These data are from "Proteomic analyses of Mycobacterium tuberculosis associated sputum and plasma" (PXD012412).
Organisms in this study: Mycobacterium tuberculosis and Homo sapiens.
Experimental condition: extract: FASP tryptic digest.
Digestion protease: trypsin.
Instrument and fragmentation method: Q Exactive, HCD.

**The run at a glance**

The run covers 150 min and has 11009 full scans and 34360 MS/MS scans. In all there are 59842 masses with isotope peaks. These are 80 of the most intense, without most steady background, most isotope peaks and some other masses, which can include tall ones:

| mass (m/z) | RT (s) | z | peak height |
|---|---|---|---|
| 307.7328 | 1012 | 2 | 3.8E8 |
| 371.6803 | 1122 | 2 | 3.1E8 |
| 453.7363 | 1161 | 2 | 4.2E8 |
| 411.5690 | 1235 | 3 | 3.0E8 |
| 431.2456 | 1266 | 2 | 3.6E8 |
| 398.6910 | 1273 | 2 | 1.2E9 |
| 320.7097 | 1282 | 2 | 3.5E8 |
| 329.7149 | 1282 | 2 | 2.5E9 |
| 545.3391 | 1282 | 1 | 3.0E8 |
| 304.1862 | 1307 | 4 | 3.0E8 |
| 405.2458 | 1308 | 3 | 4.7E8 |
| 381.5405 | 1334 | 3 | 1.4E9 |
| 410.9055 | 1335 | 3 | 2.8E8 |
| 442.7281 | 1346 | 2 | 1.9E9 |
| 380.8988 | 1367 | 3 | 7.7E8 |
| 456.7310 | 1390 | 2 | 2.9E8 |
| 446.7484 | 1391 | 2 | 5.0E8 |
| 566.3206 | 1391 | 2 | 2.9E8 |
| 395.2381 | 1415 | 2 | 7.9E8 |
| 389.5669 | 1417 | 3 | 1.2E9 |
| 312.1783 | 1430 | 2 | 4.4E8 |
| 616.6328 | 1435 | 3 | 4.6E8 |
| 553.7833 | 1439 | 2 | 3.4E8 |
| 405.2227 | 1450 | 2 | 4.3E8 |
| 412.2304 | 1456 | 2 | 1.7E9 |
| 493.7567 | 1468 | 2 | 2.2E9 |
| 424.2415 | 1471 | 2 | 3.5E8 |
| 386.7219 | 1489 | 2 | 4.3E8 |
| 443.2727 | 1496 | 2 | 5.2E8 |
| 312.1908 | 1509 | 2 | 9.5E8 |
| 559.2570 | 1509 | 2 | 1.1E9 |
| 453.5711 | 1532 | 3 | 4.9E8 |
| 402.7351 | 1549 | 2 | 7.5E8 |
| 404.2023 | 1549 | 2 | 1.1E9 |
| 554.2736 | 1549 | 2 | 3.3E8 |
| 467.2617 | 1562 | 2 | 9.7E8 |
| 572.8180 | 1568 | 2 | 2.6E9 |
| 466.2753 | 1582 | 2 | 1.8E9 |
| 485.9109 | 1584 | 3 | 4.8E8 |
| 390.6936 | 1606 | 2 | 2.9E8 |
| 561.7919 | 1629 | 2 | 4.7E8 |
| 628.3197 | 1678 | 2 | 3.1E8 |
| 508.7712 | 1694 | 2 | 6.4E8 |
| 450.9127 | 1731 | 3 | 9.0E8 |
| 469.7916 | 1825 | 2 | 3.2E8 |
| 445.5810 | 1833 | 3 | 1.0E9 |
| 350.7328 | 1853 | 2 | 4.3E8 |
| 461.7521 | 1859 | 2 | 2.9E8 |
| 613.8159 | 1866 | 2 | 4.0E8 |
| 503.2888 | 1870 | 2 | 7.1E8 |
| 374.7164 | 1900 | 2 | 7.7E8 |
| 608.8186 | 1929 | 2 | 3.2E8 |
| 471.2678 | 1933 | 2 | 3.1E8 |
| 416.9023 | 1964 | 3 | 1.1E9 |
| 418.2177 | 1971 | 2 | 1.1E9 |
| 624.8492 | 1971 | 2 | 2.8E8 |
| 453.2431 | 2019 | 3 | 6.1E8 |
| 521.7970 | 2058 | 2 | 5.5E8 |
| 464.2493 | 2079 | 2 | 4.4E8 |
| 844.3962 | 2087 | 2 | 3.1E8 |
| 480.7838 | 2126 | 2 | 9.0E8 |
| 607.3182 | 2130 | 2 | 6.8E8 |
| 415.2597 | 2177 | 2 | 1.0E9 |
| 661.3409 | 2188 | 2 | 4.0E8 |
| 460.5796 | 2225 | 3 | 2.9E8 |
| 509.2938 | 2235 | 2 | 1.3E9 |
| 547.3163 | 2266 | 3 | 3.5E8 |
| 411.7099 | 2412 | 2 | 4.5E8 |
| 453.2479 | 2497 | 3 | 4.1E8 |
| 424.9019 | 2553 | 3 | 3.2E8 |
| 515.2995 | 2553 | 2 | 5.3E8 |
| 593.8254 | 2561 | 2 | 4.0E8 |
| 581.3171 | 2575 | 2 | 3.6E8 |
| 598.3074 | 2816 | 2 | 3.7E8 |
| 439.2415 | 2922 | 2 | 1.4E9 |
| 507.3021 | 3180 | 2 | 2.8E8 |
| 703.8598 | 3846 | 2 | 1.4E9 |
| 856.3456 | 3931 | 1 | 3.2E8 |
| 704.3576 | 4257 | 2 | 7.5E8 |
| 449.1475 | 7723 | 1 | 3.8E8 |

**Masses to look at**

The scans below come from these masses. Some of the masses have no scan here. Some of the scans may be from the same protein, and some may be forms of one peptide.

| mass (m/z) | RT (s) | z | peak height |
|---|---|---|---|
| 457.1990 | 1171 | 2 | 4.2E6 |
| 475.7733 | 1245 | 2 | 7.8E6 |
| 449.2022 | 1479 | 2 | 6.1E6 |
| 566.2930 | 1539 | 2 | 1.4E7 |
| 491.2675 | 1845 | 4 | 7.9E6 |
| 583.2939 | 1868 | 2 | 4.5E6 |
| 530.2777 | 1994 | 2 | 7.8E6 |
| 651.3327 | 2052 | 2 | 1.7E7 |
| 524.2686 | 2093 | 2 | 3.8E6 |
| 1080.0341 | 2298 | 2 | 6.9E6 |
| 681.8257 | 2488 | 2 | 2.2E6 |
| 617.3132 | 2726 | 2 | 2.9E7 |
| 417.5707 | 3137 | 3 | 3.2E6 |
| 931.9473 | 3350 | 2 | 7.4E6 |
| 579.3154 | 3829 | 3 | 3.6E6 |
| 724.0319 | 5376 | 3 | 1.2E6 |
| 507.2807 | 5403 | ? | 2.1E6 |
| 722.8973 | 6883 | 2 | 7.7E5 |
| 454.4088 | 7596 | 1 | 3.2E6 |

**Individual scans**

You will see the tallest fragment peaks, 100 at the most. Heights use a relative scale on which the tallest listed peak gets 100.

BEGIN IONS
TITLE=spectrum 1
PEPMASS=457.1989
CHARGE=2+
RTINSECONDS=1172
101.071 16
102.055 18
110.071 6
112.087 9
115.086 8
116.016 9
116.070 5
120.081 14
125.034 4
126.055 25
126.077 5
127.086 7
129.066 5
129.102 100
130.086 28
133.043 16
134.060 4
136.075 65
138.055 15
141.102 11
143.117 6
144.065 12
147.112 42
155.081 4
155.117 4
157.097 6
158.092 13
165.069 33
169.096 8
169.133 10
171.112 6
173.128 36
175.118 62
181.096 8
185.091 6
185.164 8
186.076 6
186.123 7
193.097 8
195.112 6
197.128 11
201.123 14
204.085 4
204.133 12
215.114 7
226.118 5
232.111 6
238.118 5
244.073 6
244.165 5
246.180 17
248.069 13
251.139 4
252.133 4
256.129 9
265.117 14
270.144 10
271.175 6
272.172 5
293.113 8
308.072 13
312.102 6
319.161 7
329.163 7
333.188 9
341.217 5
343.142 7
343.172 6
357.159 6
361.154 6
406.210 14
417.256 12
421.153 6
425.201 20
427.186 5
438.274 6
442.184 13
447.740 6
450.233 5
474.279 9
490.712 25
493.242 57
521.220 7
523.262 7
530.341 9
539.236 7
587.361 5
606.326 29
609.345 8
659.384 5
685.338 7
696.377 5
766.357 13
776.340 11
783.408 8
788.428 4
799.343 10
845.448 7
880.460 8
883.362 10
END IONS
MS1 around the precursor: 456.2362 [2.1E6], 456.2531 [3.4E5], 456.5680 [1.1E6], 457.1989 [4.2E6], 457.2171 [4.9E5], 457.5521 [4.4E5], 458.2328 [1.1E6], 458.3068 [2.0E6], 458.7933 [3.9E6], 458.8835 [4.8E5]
Ion assignments:
147.112  y1+ +K
246.180  y2+ +V
406.210  y3+ +C[Carbamidomethyl]
493.242  y4+ +S
606.326  y5+ +L
766.357  y6+ +C[Carbamidomethyl]
308.072  b2+ +M[Oxidation]C[Carbamidomethyl]
421.153  b3+ +L
129.102  y1-H2O+
130.086  y1-NH3+
238.118  y4-H2O++
244.073  b2-CH4SO+
357.159  b3-CH4SO+
425.201  precursor-CH4SO++
133.043  immonium C(cam)
Best match: M[Oxidation]C[Carbamidomethyl]LSC[Carbamidomethyl]VK, probability 0.99
Source protein: Interleukin-1 receptor antagonist protein (IL1RN, P18510)

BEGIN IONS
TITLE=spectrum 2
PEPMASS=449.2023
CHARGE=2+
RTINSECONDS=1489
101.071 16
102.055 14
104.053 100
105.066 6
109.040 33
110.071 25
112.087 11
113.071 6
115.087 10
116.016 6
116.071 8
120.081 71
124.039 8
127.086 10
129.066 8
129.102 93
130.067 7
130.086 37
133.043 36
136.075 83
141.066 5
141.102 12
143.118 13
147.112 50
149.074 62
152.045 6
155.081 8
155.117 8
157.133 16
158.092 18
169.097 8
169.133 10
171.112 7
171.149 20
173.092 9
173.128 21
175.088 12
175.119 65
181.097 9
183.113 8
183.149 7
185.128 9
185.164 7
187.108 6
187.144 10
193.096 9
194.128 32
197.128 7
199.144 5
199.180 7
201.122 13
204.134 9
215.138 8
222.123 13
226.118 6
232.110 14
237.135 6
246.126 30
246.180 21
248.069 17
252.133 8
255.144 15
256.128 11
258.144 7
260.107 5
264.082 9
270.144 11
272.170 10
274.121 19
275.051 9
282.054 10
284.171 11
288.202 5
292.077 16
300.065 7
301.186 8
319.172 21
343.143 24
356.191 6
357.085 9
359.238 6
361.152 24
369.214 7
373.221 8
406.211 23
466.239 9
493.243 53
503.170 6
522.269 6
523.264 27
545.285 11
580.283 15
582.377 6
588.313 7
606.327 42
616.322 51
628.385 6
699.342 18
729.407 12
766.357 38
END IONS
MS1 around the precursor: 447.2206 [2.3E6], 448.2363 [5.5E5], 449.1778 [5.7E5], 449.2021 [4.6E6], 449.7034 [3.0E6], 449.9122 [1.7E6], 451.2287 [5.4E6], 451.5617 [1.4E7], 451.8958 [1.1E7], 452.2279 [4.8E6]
Against scan 1, the neutral mass is about 15.99 Da lighter. The peaks in common include that scan's y1+, y2+, y3+, y4+, y5+ and y6+. Shifted by that mass: that scan's b2+ to 292.077.
Ion assignments:
147.112  y1+ +K
246.180  y2+ +V
406.211  y3+ +C[Carbamidomethyl]
493.243  y4+ +S
606.327  y5+ +L
766.357  y6+ +C[Carbamidomethyl]
292.077  b2+ +MC[Carbamidomethyl]
129.102  y1-H2O+
130.086  y1-NH3+
588.313  y5-H2O+
264.082  a2+
343.143  internal-C[Carbamidomethyl]LS-H2O
361.152  internal-C[Carbamidomethyl]LS
104.053  immonium M
133.043  immonium C(cam)
Best match: MC[Carbamidomethyl]LSC[Carbamidomethyl]VK, probability 0.99
Source protein: Interleukin-1 receptor antagonist protein (IL1RN, P18510)

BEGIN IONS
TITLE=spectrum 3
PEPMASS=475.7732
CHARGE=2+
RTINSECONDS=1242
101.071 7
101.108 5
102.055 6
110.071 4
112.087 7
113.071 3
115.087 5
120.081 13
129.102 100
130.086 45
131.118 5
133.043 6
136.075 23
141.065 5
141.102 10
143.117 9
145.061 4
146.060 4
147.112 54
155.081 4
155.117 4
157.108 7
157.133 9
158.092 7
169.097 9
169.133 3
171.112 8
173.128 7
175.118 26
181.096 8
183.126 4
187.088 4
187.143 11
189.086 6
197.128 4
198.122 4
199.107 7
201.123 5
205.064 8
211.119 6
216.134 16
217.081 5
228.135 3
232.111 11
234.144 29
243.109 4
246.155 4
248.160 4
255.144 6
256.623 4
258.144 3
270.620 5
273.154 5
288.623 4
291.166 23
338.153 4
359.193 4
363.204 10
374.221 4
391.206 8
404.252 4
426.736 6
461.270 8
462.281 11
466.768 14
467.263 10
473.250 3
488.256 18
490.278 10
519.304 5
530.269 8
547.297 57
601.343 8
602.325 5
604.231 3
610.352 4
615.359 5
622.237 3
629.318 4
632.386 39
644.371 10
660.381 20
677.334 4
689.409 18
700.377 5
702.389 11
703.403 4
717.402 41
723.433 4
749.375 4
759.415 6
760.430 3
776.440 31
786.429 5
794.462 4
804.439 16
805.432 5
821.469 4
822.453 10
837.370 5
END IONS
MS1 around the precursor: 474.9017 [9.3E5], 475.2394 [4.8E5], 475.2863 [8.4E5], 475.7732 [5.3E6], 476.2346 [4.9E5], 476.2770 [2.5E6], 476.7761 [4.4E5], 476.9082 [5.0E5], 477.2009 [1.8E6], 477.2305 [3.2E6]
Ion assignments:
147.112  y1+ +K
234.144  y2+ +S
291.166  y3+ +G
404.252  y4+ +I
228.135  b2+ +QV
547.297  b4+ +YR
660.381  b5+ +I
717.402  b6+ +G
804.439  b7+ +S
129.102  y1-H2O+
130.086  y1-NH3+
216.134  y2-H2O+
273.154  y3-H2O+
530.269  b4-NH3+
700.377  b6-NH3+
786.429  b7-H2O+
101.071  a1+
363.204  a3+
519.304  a4+
632.386  a5+
689.409  a6+
776.440  a7+
466.768  precursor-H2O++
467.263  precursor-NH3++
258.144  internal-IGS
490.278  internal-YRIG
101.108  immonium K
112.087  immonium R-NH3
136.075  immonium Y
Best match: QVYRIGSK, probability 0.75

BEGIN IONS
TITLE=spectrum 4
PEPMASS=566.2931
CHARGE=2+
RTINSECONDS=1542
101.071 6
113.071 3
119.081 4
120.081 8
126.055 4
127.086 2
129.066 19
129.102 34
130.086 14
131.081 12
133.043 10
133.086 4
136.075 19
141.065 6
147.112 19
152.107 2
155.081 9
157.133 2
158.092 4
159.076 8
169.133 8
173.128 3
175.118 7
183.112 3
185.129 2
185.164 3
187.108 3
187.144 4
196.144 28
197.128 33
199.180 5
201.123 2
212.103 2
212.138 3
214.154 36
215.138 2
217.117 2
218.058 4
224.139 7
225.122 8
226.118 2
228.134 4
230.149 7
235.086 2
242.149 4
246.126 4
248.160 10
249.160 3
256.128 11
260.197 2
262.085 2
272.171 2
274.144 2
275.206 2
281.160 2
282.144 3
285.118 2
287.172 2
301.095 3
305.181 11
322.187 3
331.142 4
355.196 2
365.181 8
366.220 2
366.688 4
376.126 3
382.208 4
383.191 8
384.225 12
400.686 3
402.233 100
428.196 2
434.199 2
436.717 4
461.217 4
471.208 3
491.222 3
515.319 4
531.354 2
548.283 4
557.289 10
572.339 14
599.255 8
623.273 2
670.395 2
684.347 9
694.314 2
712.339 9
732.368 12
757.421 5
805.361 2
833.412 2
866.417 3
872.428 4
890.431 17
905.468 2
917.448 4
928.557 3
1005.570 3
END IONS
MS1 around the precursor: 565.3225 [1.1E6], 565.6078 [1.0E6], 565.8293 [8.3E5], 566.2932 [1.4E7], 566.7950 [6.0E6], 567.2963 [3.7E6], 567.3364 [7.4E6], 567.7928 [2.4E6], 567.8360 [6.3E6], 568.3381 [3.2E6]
Ion assignments:
147.112  y1+ +K
248.160  y2+ +T
305.181  y3+ +G
402.233  y4+ +P
515.319  y5+ +L
572.339  y6+ +G
732.368  y7+ +C[Carbamidomethyl]
366.688  y7++
833.412  y8+ +T
890.431  y9+ +G
242.149  b2+ +QI
129.102  y1-H2O+
130.086  y1-NH3+
230.149  y2-H2O+
287.172  y3-H2O+
384.225  y4-H2O+
249.160  y5-H2O++
872.428  y9-H2O+
436.717  y9-H2O++
224.139  b2-H2O+
225.122  b2-NH3+
281.160  b3-H2O+
282.144  b3-NH3+
382.208  b4-H2O+
383.191  b4-NH3+
599.255  b6-H2O+
712.339  b7-H2O+
866.417  b9-H2O+
101.071  a1+
214.154  a2+
557.289  precursor-H2O++
127.086  internal-PG-CO
131.081  internal-GT-CO
141.065  internal-GT-H2O
155.081  internal-PG
159.076  internal-GT
218.058  internal-C[Carbamidomethyl]G
256.128  internal-PGT
262.085  internal-TC[Carbamidomethyl]
331.142  internal-C[Carbamidomethyl]GL
376.126  internal-GTC[Carbamidomethyl]G
428.196  internal-C[Carbamidomethyl]GLP
133.043  immonium C(cam)
Best match: QIGTC[Carbamidomethyl]GLPGTK, probability 0.99
Source protein: Defensin beta 4A (DEFB4A, O15263)

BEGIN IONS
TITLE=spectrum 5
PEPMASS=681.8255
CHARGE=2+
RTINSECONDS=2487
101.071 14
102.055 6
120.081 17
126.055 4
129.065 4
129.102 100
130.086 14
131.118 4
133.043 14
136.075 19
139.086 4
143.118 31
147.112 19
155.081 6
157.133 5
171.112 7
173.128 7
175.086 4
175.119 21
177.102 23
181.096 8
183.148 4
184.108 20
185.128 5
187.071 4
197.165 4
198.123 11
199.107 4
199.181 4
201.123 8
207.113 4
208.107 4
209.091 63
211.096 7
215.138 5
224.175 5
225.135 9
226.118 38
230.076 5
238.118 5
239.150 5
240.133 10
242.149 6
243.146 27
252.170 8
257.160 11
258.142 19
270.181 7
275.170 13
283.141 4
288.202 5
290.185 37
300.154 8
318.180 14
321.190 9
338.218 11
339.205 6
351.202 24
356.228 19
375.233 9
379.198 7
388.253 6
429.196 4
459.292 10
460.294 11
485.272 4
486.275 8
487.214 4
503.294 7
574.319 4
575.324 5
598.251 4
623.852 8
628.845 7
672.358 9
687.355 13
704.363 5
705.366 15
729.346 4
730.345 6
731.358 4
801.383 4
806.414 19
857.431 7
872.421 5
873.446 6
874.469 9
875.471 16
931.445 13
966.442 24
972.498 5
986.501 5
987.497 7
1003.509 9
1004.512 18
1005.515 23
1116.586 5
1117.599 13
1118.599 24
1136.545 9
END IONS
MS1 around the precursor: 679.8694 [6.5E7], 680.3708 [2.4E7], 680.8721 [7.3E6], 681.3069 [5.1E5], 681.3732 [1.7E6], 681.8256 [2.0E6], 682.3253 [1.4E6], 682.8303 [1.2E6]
Ion assignments:
175.119  y1+ +R
288.202  y2+ +L
375.233  y3+ +S
503.294  y4+ +Q
705.366  y5+ +W[Oxidation]
806.414  y6+ +T
966.442  y7+ +C[Carbamidomethyl]
1136.545  y9+ +GL
687.355  y5-H2O+
209.091  b2-H2O+
379.198  b4-H2O+
102.055  a1+
199.107  a2+
101.071  immonium Q
133.043  immonium C(cam)
Best match: EPGLC[Carbamidomethyl]TW[Oxidation]QSLR, probability 0.90
Source protein: Metalloproteinase inhibitor 1 (TIMP1, P01033)

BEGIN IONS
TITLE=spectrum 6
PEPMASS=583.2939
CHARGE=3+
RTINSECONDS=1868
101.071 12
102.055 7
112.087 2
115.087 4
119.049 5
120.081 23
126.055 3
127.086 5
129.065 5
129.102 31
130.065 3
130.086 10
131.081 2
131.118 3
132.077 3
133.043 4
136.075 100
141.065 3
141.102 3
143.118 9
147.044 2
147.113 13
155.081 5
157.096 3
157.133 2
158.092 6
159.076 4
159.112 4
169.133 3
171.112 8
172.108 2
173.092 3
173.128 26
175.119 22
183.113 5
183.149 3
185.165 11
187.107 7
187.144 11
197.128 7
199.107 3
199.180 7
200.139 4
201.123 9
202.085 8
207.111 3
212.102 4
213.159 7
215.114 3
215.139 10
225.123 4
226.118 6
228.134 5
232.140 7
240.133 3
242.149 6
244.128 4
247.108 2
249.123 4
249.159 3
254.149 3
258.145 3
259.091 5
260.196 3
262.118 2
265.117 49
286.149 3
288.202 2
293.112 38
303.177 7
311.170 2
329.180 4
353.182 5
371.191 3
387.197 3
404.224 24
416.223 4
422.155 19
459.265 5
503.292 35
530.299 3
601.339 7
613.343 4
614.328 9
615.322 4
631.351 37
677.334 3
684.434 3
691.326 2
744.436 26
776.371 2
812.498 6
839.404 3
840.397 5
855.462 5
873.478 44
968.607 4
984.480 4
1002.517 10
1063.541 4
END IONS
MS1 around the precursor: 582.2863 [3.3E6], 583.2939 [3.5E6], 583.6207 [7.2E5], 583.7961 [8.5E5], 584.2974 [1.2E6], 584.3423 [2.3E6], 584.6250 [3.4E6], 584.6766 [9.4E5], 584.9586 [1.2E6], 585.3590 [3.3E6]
Ion assignments: no assignments
Best match: not identified
Part of the spectrum fits: YEELQVTAGR/2 at m/z 583.29, with y1+ 175.119, y2+ 232.140, b2+ 293.112, y3+ 303.177, y4+ 404.224, b3+ 422.155, y5+ 503.292, y6+ 631.351, y7+ 744.436, y8+ 873.478, y9+ 1002.517

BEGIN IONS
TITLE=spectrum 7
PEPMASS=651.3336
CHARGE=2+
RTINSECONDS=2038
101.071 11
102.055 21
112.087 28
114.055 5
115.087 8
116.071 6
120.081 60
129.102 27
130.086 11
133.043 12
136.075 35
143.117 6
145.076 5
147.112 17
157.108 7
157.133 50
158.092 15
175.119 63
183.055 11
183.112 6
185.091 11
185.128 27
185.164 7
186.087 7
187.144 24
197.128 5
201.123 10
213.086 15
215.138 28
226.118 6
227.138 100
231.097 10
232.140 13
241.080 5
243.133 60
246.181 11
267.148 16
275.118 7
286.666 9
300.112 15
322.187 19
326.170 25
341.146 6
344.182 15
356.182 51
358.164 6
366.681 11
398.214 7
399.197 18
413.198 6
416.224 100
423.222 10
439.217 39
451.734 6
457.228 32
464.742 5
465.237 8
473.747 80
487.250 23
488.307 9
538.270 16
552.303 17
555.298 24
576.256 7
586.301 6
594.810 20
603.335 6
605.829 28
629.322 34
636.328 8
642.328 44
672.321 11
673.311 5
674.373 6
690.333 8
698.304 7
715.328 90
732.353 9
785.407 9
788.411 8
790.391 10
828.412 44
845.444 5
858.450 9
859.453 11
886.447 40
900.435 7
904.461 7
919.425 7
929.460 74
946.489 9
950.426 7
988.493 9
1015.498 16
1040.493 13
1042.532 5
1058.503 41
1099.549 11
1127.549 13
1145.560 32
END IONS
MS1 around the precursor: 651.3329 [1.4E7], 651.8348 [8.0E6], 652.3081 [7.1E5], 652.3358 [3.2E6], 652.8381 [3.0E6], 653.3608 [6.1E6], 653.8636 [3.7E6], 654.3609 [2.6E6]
Ion assignments:
175.119  y1+ +R
232.140  y2+ +G
416.224  y4+ +PS
286.666  y5++ +R
732.353  y6+ +C[Carbamidomethyl]
366.681  y6++
845.444  y7+ +I
423.222  y7++
946.489  y8+ +T
473.747  y8++
538.270  y9++ +E
594.810  y10++ +L
114.055  b1+ +[Acetyl]-A
227.138  b2+ +L
356.182  b3+ +E
457.228  b4+ +T
886.447  b7+ +IC[Carbamidomethyl]R
1127.549  b10+ +PSG
157.108  y1-H2O+
158.092  y1-NH3+
398.214  y4-H2O+
399.197  y4-NH3+
555.298  y5-NH3+
715.328  y6-NH3+
358.164  y6-NH3++
828.412  y7-NH3+
929.460  y8-NH3+
464.742  y8-H2O++
465.237  y8-NH3++
1058.503  y9-NH3+
586.301  y10-NH3++
439.217  b4-H2O+
552.303  b5-H2O+
858.450  a7+
1099.549  a10+
642.328  precursor-H2O++
185.091  internal-PS
187.144  internal-TI-CO
197.128  internal-TI-H2O
213.086  internal-ET-H2O
215.138  internal-TI
231.097  internal-ET
243.133  internal-LE
326.170  internal-LET-H2O
344.182  internal-LET
102.055  immonium E
112.087  immonium R-NH3
133.043  immonium C(cam)
Best match: [Acetyl]-ALETIC[Carbamidomethyl]RPSGR, probability 0.99
Source protein: a variant or close relative of Interleukin-1 receptor antagonist protein (IL1RN, P18510)

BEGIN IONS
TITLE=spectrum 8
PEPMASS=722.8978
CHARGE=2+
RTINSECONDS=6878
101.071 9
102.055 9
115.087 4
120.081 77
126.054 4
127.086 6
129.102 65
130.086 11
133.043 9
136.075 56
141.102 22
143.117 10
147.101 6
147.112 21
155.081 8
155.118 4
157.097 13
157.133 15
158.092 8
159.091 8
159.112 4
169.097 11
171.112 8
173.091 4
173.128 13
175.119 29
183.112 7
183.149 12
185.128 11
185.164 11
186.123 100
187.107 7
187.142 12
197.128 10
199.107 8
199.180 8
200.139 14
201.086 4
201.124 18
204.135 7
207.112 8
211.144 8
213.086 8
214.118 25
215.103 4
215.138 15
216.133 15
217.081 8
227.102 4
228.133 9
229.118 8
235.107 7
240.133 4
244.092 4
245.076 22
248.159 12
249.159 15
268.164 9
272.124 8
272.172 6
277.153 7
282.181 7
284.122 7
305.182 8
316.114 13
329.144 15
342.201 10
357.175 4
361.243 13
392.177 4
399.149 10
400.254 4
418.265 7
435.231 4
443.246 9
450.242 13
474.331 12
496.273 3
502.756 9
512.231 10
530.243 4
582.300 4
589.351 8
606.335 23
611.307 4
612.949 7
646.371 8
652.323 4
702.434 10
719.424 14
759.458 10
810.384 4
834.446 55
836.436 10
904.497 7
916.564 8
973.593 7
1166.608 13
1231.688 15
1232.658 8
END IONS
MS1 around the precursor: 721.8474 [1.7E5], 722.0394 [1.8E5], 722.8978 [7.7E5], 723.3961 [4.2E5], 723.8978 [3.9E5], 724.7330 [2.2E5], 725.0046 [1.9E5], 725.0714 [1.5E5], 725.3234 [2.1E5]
Ion assignments:
147.112  y1+ +K
248.159  y2+ +T
361.243  y3+ +L
474.331  y4+ +I
589.351  y5+ +D
702.434  y6+ +I
916.564  y8+ +TI
1231.688  y11+ +DEA
214.118  b2+ +[Carbamidomethyl]-GV
329.144  b3+ +D
129.102  y1-H2O+
130.086  y1-NH3+
186.123  a2+
316.114  internal-DEA
342.201  internal-IID
443.246  internal-TIID
102.055  immonium E
Best match: [Carbamidomethyl]-GVDEATIIDILTK, probability 0.35
Source protein: Annexin A1 (ANXA1, P04083), if the peptide is right

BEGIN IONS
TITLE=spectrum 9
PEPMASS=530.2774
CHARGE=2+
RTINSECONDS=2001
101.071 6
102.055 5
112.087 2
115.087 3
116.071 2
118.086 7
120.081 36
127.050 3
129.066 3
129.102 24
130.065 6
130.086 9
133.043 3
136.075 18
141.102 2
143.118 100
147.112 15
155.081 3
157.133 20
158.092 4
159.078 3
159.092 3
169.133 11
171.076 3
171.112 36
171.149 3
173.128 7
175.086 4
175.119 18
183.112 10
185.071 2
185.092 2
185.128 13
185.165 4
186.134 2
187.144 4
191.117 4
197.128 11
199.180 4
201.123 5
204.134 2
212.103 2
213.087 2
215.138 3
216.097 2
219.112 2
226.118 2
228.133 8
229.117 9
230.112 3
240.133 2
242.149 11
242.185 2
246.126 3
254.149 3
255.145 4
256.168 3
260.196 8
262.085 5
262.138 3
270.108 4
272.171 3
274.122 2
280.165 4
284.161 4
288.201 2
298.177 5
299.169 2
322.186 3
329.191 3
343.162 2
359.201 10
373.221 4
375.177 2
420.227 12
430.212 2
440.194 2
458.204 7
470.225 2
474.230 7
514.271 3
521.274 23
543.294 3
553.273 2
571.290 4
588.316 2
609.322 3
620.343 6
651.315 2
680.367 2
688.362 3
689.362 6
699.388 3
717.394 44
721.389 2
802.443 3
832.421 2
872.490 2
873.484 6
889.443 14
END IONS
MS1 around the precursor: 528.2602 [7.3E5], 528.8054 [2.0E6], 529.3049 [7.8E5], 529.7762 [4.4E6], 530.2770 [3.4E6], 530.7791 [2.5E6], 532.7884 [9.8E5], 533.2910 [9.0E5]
Ion assignments:
147.112  y1+ +K
260.196  y2+ +L
420.227  y3+ +C[Carbamidomethyl]
521.274  y4+ +T
620.343  y5+ +V
717.394  y6+ +P
359.201  y6++
832.421  y7+ +D
889.443  y8+ +G
171.112  b2+ +GI
228.133  b3+ +G
343.162  b4+ +D
129.102  y1-H2O+
130.086  y1-NH3+
242.185  y2-H2O+
699.388  y6-H2O+
143.118  a2+
169.133  internal-PV-CO
173.128  internal-VT-CO
183.112  internal-VT-H2O
185.092  internal-DP-CO
197.128  internal-PV
201.123  internal-VT
213.087  internal-DP
246.126  internal-C[Carbamidomethyl]L-CO
262.085  internal-TC[Carbamidomethyl]
270.108  internal-GDP
274.122  internal-C[Carbamidomethyl]L
280.165  internal-PVT-H2O
298.177  internal-PVT
458.204  internal-PVTC[Carbamidomethyl]
571.290  internal-PVTC[Carbamidomethyl]L
133.043  immonium C(cam)
Best match: GIGDPVTC[Carbamidomethyl]LK, probability 0.99
Source protein: Defensin beta 4A (DEFB4A, O15263)

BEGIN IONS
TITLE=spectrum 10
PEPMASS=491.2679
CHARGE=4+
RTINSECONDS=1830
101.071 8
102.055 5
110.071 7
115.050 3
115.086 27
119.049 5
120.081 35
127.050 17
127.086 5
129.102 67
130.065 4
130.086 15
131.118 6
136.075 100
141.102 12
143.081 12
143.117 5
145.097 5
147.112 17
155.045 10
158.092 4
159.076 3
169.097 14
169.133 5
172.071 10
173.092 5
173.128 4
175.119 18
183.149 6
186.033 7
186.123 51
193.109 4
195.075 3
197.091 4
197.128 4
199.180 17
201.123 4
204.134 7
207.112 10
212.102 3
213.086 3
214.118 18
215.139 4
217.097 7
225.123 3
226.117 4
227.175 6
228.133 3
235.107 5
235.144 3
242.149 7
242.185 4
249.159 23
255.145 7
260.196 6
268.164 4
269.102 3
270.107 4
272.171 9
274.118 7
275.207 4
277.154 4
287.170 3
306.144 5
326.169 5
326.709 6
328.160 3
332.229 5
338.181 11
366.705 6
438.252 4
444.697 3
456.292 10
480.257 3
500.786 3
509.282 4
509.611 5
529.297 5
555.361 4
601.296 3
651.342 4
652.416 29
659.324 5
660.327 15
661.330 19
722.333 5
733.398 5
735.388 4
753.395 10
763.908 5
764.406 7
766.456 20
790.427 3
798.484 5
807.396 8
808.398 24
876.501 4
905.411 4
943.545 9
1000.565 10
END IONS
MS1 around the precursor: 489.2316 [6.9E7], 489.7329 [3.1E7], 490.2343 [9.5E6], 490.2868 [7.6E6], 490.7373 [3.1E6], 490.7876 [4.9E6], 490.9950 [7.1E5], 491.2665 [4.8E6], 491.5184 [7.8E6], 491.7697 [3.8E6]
Ion assignments:
147.112  y1+ +K
275.207  y2+ +K
790.427  y6+
1000.565  y8+ +PL
500.786  y8++
143.081  b2+ +AA
306.144  b3+ +Y
129.102  y1-H2O+
130.086  y1-NH3+
763.908  y13-NH3++
115.086  a2+
287.170  internal-TGK
326.169  internal-PLD
529.297  internal-E[Carbamidomethyl]TLK
101.071  immonium Q
102.055  immonium E
136.075  immonium Y
764.406  y13-NH3++ isotope
Best match: AAYLQETGKPLDE[Carbamidomethyl]TLKK, probability 0.15 / AAYLQETGKPLD[Carbamidomethyl]ETLKK, probability 0.10 / AAYLQETGKPLDETLK[Carbamidomethyl]K, probability 0.10
These differ only in where the modification sits.
Source protein: Annexin A1 (ANXA1, P04083), if the peptide is right

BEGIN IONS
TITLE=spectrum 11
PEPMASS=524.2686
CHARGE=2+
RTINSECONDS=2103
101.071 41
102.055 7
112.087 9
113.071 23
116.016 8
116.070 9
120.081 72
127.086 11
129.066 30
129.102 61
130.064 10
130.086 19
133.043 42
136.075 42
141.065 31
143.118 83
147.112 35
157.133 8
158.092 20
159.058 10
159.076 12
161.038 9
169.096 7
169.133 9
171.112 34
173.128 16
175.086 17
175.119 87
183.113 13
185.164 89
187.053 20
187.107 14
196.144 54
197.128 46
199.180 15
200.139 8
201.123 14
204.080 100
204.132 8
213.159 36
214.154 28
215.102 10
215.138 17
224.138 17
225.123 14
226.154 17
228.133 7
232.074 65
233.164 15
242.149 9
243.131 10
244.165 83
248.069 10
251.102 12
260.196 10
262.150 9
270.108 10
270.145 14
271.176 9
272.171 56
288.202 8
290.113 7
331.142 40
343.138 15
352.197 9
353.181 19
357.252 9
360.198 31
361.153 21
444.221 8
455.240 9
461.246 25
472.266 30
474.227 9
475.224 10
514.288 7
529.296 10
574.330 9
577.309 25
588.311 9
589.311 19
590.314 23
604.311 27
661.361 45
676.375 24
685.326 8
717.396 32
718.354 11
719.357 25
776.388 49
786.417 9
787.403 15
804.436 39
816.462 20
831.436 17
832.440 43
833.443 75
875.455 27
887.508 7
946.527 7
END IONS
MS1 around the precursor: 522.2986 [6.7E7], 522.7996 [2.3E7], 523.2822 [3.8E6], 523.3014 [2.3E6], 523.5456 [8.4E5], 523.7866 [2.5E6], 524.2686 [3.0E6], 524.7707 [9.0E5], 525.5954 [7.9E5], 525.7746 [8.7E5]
Ion assignments:
147.112  y1+ +K
244.165  y2+ +P
357.252  y3+ +L
604.311  y5+ +SC[Carbamidomethyl]
717.396  y6+ +L
816.462  y7+ +V
887.508  y8+ +A
232.074  b2+ +C[Carbamidomethyl]A
331.142  b3+ +V
129.102  y1-H2O+
130.086  y1-NH3+
226.154  y2-H2O+
133.043  a1+
204.080  a2+
361.153  internal-LSC[Carbamidomethyl]
Best match: C[Carbamidomethyl]AVLSC[Carbamidomethyl]LPK, probability 0.99
Source protein: Beta-defensin 103 (DEFB103A, P81534)

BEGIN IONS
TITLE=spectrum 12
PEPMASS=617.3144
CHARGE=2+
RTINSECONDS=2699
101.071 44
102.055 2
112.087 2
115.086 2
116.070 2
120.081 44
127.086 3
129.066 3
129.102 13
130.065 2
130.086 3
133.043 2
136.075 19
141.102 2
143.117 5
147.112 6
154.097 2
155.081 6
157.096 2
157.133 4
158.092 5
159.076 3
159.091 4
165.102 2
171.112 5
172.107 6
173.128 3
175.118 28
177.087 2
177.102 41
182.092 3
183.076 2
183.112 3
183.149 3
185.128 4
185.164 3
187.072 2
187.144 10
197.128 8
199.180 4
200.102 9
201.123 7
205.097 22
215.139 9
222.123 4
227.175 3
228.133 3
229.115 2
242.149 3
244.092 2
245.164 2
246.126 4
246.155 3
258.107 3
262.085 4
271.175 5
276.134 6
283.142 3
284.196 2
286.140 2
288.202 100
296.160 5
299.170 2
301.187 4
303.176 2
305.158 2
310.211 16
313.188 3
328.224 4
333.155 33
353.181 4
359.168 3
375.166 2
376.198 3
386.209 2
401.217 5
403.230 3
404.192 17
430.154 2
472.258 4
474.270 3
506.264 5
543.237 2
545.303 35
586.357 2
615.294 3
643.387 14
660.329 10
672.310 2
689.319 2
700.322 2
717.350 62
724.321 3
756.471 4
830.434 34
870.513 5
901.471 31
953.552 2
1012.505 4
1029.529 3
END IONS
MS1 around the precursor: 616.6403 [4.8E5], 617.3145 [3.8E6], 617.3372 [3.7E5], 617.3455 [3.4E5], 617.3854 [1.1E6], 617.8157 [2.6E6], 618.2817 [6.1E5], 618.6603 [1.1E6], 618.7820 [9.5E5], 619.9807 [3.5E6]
Ion assignments:
175.118  y1+ +R
288.202  y2+ +I
403.230  y3+ +D
474.270  y4+ +A
545.303  y5+ +A
660.329  y6+ +D
717.350  y7+ +G
830.434  y8+ +L
901.471  y9+ +A
1029.529  y10+ +Q
205.097  b2+ +GF
333.155  b3+ +Q
404.192  b4+ +A
689.319  b7+ +LGD
158.092  y1-NH3+
271.175  y2-NH3+
700.322  y7-NH3+
1012.505  y10-NH3+
506.264  y10-H2O++
177.102  a2+
305.158  a3+
376.198  a4+
143.117  internal-LG-CO
157.133  internal-AL-CO
159.076  internal-DA-CO
171.112  internal-LG
172.107  internal-QA-CO
185.128  internal-AL
187.072  internal-DA
200.102  internal-QA
242.149  internal-ALG
244.092  internal-GDA
258.107  internal-DAA
276.134  internal-FQ
286.140  internal-LGD
313.188  internal-QAL
101.071  immonium Q
112.087  immonium R-NH3
120.081  immonium F
Best match: GFQALGDAADIR, probability 0.99
Source protein: Metalloproteinase inhibitor 1 (TIMP1, P01033)

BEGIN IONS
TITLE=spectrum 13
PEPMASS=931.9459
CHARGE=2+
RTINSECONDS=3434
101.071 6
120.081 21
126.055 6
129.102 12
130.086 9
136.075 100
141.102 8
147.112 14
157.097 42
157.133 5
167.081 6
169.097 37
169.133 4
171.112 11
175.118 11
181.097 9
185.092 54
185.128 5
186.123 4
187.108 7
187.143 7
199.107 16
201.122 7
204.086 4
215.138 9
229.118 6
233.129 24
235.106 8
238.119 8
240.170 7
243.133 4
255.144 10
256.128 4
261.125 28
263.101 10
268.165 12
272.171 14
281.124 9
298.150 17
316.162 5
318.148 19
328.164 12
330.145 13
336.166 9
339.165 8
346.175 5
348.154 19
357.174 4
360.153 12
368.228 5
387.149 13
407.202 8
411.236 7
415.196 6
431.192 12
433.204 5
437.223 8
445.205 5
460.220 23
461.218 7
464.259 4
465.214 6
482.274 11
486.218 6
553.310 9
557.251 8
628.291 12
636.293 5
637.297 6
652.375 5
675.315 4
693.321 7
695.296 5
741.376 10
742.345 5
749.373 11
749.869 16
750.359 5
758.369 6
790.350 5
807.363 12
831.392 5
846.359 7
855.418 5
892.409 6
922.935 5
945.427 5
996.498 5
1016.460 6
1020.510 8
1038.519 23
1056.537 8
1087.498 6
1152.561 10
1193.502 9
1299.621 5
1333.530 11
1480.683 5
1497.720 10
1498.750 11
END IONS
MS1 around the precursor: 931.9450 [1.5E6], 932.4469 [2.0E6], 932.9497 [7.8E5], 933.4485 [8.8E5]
Ion assignments: no assignments
Best match: not identified

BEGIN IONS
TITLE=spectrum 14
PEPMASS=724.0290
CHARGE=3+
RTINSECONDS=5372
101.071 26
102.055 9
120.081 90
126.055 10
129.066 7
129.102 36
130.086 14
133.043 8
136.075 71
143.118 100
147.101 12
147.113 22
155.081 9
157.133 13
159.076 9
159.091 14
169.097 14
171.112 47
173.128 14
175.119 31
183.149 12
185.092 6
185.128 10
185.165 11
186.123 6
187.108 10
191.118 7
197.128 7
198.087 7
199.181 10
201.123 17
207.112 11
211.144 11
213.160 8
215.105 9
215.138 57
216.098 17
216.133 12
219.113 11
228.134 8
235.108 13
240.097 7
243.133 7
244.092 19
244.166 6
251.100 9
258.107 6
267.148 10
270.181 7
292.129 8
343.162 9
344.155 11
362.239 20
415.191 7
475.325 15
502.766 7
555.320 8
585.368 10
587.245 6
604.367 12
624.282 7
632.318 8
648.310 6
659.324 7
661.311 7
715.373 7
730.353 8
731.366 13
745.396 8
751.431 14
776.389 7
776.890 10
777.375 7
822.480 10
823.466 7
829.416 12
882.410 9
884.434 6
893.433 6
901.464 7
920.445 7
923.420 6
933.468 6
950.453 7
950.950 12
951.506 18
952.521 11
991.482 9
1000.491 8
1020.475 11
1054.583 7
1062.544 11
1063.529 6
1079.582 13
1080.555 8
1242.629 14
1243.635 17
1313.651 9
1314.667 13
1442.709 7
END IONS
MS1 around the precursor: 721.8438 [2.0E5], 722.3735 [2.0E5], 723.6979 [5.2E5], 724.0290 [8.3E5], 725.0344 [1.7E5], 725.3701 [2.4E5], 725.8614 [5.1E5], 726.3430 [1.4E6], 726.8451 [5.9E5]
Ion assignments:
147.113  y1+ +K
362.239  y3+ +SK
475.325  y4+ +I
604.367  y5+ +E
751.431  y6+ +F
822.480  y7+ +A
951.506  y8+ +E
1080.555  y9+ +Q[Deamidated]
1243.635  y10+ +Y
1314.667  y11+ +A
1442.709  y12+ +Q
829.416  y14++ +SQ
893.433  y15++ +Q
950.950  y16++ +D
1000.491  y17++ +V
171.112  b2+ +GI
270.181  b3+ +V
129.102  y1-H2O+
130.086  y1-NH3+
1062.544  y9-H2O+
1063.529  y9-NH3+
776.890  y13-H2O++
777.375  y13-NH3++
884.434  y15-H2O++
991.482  y17-H2O++
143.118  a2+
173.128  internal-IS-CO
185.165  internal-IV-CO
191.118  internal-AF-CO
198.087  internal-QS-H2O
201.123  internal-IS
207.112  internal-AY-CO
213.160  internal-IV
215.138  internal-EI-CO
216.098  internal-QS
216.133  internal-SK
219.113  internal-AF
235.108  internal-AY
243.133  internal-EI
244.092  internal-DQ
343.162  internal-VDQ
344.155  internal-QSQ
415.191  internal-SQQA
101.071  immonium Q
102.055  immonium E
120.081  immonium F
136.075  immonium Y
Best match: GIVDQSQQAYQ[Deamidated]EAFEISKK, probability 0.65 / GIVDQSQQ[Deamidated]AYQEAFEISKK, probability 0.15
These differ only in where the modification sits.
Source protein: 14-3-3 protein zeta/delta (YWHAZ, P63104), if the peptide is right

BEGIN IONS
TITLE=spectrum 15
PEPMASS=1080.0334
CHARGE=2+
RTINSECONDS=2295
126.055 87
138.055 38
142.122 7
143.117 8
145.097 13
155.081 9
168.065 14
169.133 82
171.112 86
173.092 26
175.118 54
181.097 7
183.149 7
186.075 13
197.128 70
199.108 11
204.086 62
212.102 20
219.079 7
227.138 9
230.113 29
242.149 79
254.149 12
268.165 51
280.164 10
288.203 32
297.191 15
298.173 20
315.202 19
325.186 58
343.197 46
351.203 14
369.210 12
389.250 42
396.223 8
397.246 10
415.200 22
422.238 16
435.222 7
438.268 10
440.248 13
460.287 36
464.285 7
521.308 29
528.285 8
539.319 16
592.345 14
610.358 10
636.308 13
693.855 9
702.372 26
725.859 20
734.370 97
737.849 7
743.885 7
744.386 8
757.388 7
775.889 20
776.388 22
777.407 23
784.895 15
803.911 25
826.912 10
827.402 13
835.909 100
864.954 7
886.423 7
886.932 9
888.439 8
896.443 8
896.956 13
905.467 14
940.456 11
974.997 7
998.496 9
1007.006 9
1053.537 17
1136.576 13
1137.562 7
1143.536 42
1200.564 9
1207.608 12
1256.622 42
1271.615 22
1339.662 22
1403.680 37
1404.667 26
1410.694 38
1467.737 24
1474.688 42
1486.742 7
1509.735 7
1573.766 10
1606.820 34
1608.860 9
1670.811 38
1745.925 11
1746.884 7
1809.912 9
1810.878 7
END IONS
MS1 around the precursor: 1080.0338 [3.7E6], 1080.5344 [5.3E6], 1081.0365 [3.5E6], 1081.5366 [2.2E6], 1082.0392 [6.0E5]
Ion assignments: no assignments
Best match: unidentified

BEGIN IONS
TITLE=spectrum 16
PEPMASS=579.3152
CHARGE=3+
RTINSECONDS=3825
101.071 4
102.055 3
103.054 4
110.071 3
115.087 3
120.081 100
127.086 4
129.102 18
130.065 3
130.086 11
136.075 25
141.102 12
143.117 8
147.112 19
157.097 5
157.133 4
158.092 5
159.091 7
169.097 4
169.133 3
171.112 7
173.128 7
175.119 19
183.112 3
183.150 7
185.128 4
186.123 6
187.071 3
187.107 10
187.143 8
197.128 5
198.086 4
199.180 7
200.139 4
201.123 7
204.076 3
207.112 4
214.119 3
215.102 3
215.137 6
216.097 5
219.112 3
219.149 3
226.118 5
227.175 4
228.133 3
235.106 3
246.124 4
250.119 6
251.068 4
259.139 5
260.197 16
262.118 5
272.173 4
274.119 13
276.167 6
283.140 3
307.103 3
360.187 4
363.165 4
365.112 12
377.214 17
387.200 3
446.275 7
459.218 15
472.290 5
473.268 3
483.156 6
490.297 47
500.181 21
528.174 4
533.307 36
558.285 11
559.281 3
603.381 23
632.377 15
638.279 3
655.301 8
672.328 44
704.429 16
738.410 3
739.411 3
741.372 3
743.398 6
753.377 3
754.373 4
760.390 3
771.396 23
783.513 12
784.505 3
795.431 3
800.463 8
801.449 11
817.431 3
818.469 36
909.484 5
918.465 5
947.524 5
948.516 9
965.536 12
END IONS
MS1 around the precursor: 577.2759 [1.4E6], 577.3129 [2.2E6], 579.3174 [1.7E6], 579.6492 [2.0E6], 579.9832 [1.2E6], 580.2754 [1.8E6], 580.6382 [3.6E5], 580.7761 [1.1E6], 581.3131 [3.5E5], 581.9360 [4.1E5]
Ion assignments:
175.119  y1+ +R
276.167  y2+ +T
377.214  y3+ +T
490.297  y4+ +L
603.381  y5+ +I
704.429  y6+ +T
818.469  y7+ +N
965.536  y8+ +F
186.123  b1+ +[Carbamidomethyl]-K
459.218  b4+ +GTD
558.285  b5+ +V
672.328  b6+ +N
771.396  b7+ +V
918.465  b8+ +F
158.092  y1-NH3+
259.139  y2-NH3+
360.187  y3-NH3+
472.290  y4-H2O+
473.268  y4-NH3+
800.463  y7-H2O+
801.449  y7-NH3+
947.524  y8-H2O+
948.516  y8-NH3+
226.118  b2-NH3+
655.301  b6-NH3+
754.373  b7-NH3+
743.398  a7+
187.107  internal-DV-CO
187.143  internal-TI-CO
197.128  internal-TI-H2O
198.086  internal-NT-H2O
199.180  internal-IL-CO
214.119  internal-VN
215.102  internal-DV
215.137  internal-TI
216.097  internal-NT
227.175  internal-IL
262.118  internal-FN
363.165  internal-FNT
120.081  immonium F
Best match: [Carbamidomethyl]-KGTDVNVFNTILTTR, probability 0.35 / KGTD[Carbamidomethyl]VNVFNTILTTR, probability 0.25 / K[Carbamidomethyl]GTDVNVFNTILTTR, probability 0.10
These differ only in where the modification sits.
Source protein: Annexin A1 (ANXA1, P04083), if the peptide is right

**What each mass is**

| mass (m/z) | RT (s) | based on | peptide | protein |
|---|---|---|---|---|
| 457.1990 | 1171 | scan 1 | M[Oxidation]C[Carbamidomethyl]LSC[Carbamidomethyl]VK | IL1RN |
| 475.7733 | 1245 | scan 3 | QVYRIGSK (uncertain) | - |
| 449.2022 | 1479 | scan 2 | MC[Carbamidomethyl]LSC[Carbamidomethyl]VK | IL1RN |
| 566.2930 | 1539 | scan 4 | QIGTC[Carbamidomethyl]GLPGTK | DEFB4A |
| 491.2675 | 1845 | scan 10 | AAYLQETGKPLDE[Carbamidomethyl]TLKK (only a guess) | ANXA1, if the peptide is right |
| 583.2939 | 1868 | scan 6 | unassigned | - |
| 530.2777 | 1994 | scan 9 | GIGDPVTC[Carbamidomethyl]LK | DEFB4A |
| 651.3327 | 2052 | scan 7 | [Acetyl]-ALETIC[Carbamidomethyl]RPSGR | a variant or close relative of IL1RN |
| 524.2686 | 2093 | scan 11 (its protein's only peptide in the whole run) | C[Carbamidomethyl]AVLSC[Carbamidomethyl]LPK | DEFB103A (rests on one peptide) |
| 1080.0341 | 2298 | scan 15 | unassigned | - |
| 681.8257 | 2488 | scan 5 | EPGLC[Carbamidomethyl]TW[Oxidation]QSLR | TIMP1 |
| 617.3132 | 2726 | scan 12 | GFQALGDAADIR | TIMP1 |
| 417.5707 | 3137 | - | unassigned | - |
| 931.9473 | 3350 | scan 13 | unassigned | - |
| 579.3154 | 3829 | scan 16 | [Carbamidomethyl]-KGTDVNVFNTILTTR (only a guess) | ANXA1, if the peptide is right |
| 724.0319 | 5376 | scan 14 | GIVDQSQQAYQ[Deamidated]EAFEISKK (uncertain) | YWHAZ, if the peptide is right |
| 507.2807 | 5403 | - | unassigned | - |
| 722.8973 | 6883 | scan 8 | [Carbamidomethyl]-GVDEATIIDILTK (only a guess) | ANXA1, if the peptide is right |
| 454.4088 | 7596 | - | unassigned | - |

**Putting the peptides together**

- Scans 1, 2 and 7: 2 peptides of Interleukin-1 receptor antagonist protein (IL1RN, P18510) or of its close relatives.
- Scans 4 and 9: 2 peptides of Defensin beta 4A (DEFB4A, O15263). These scans cover residues 24-33 and 49-59 of its 64 residues.
- Scans 5 and 12: 2 peptides of Metalloproteinase inhibitor 1 (TIMP1, P01033). These scans cover residues 71-82 and 193-203 of its 207 residues.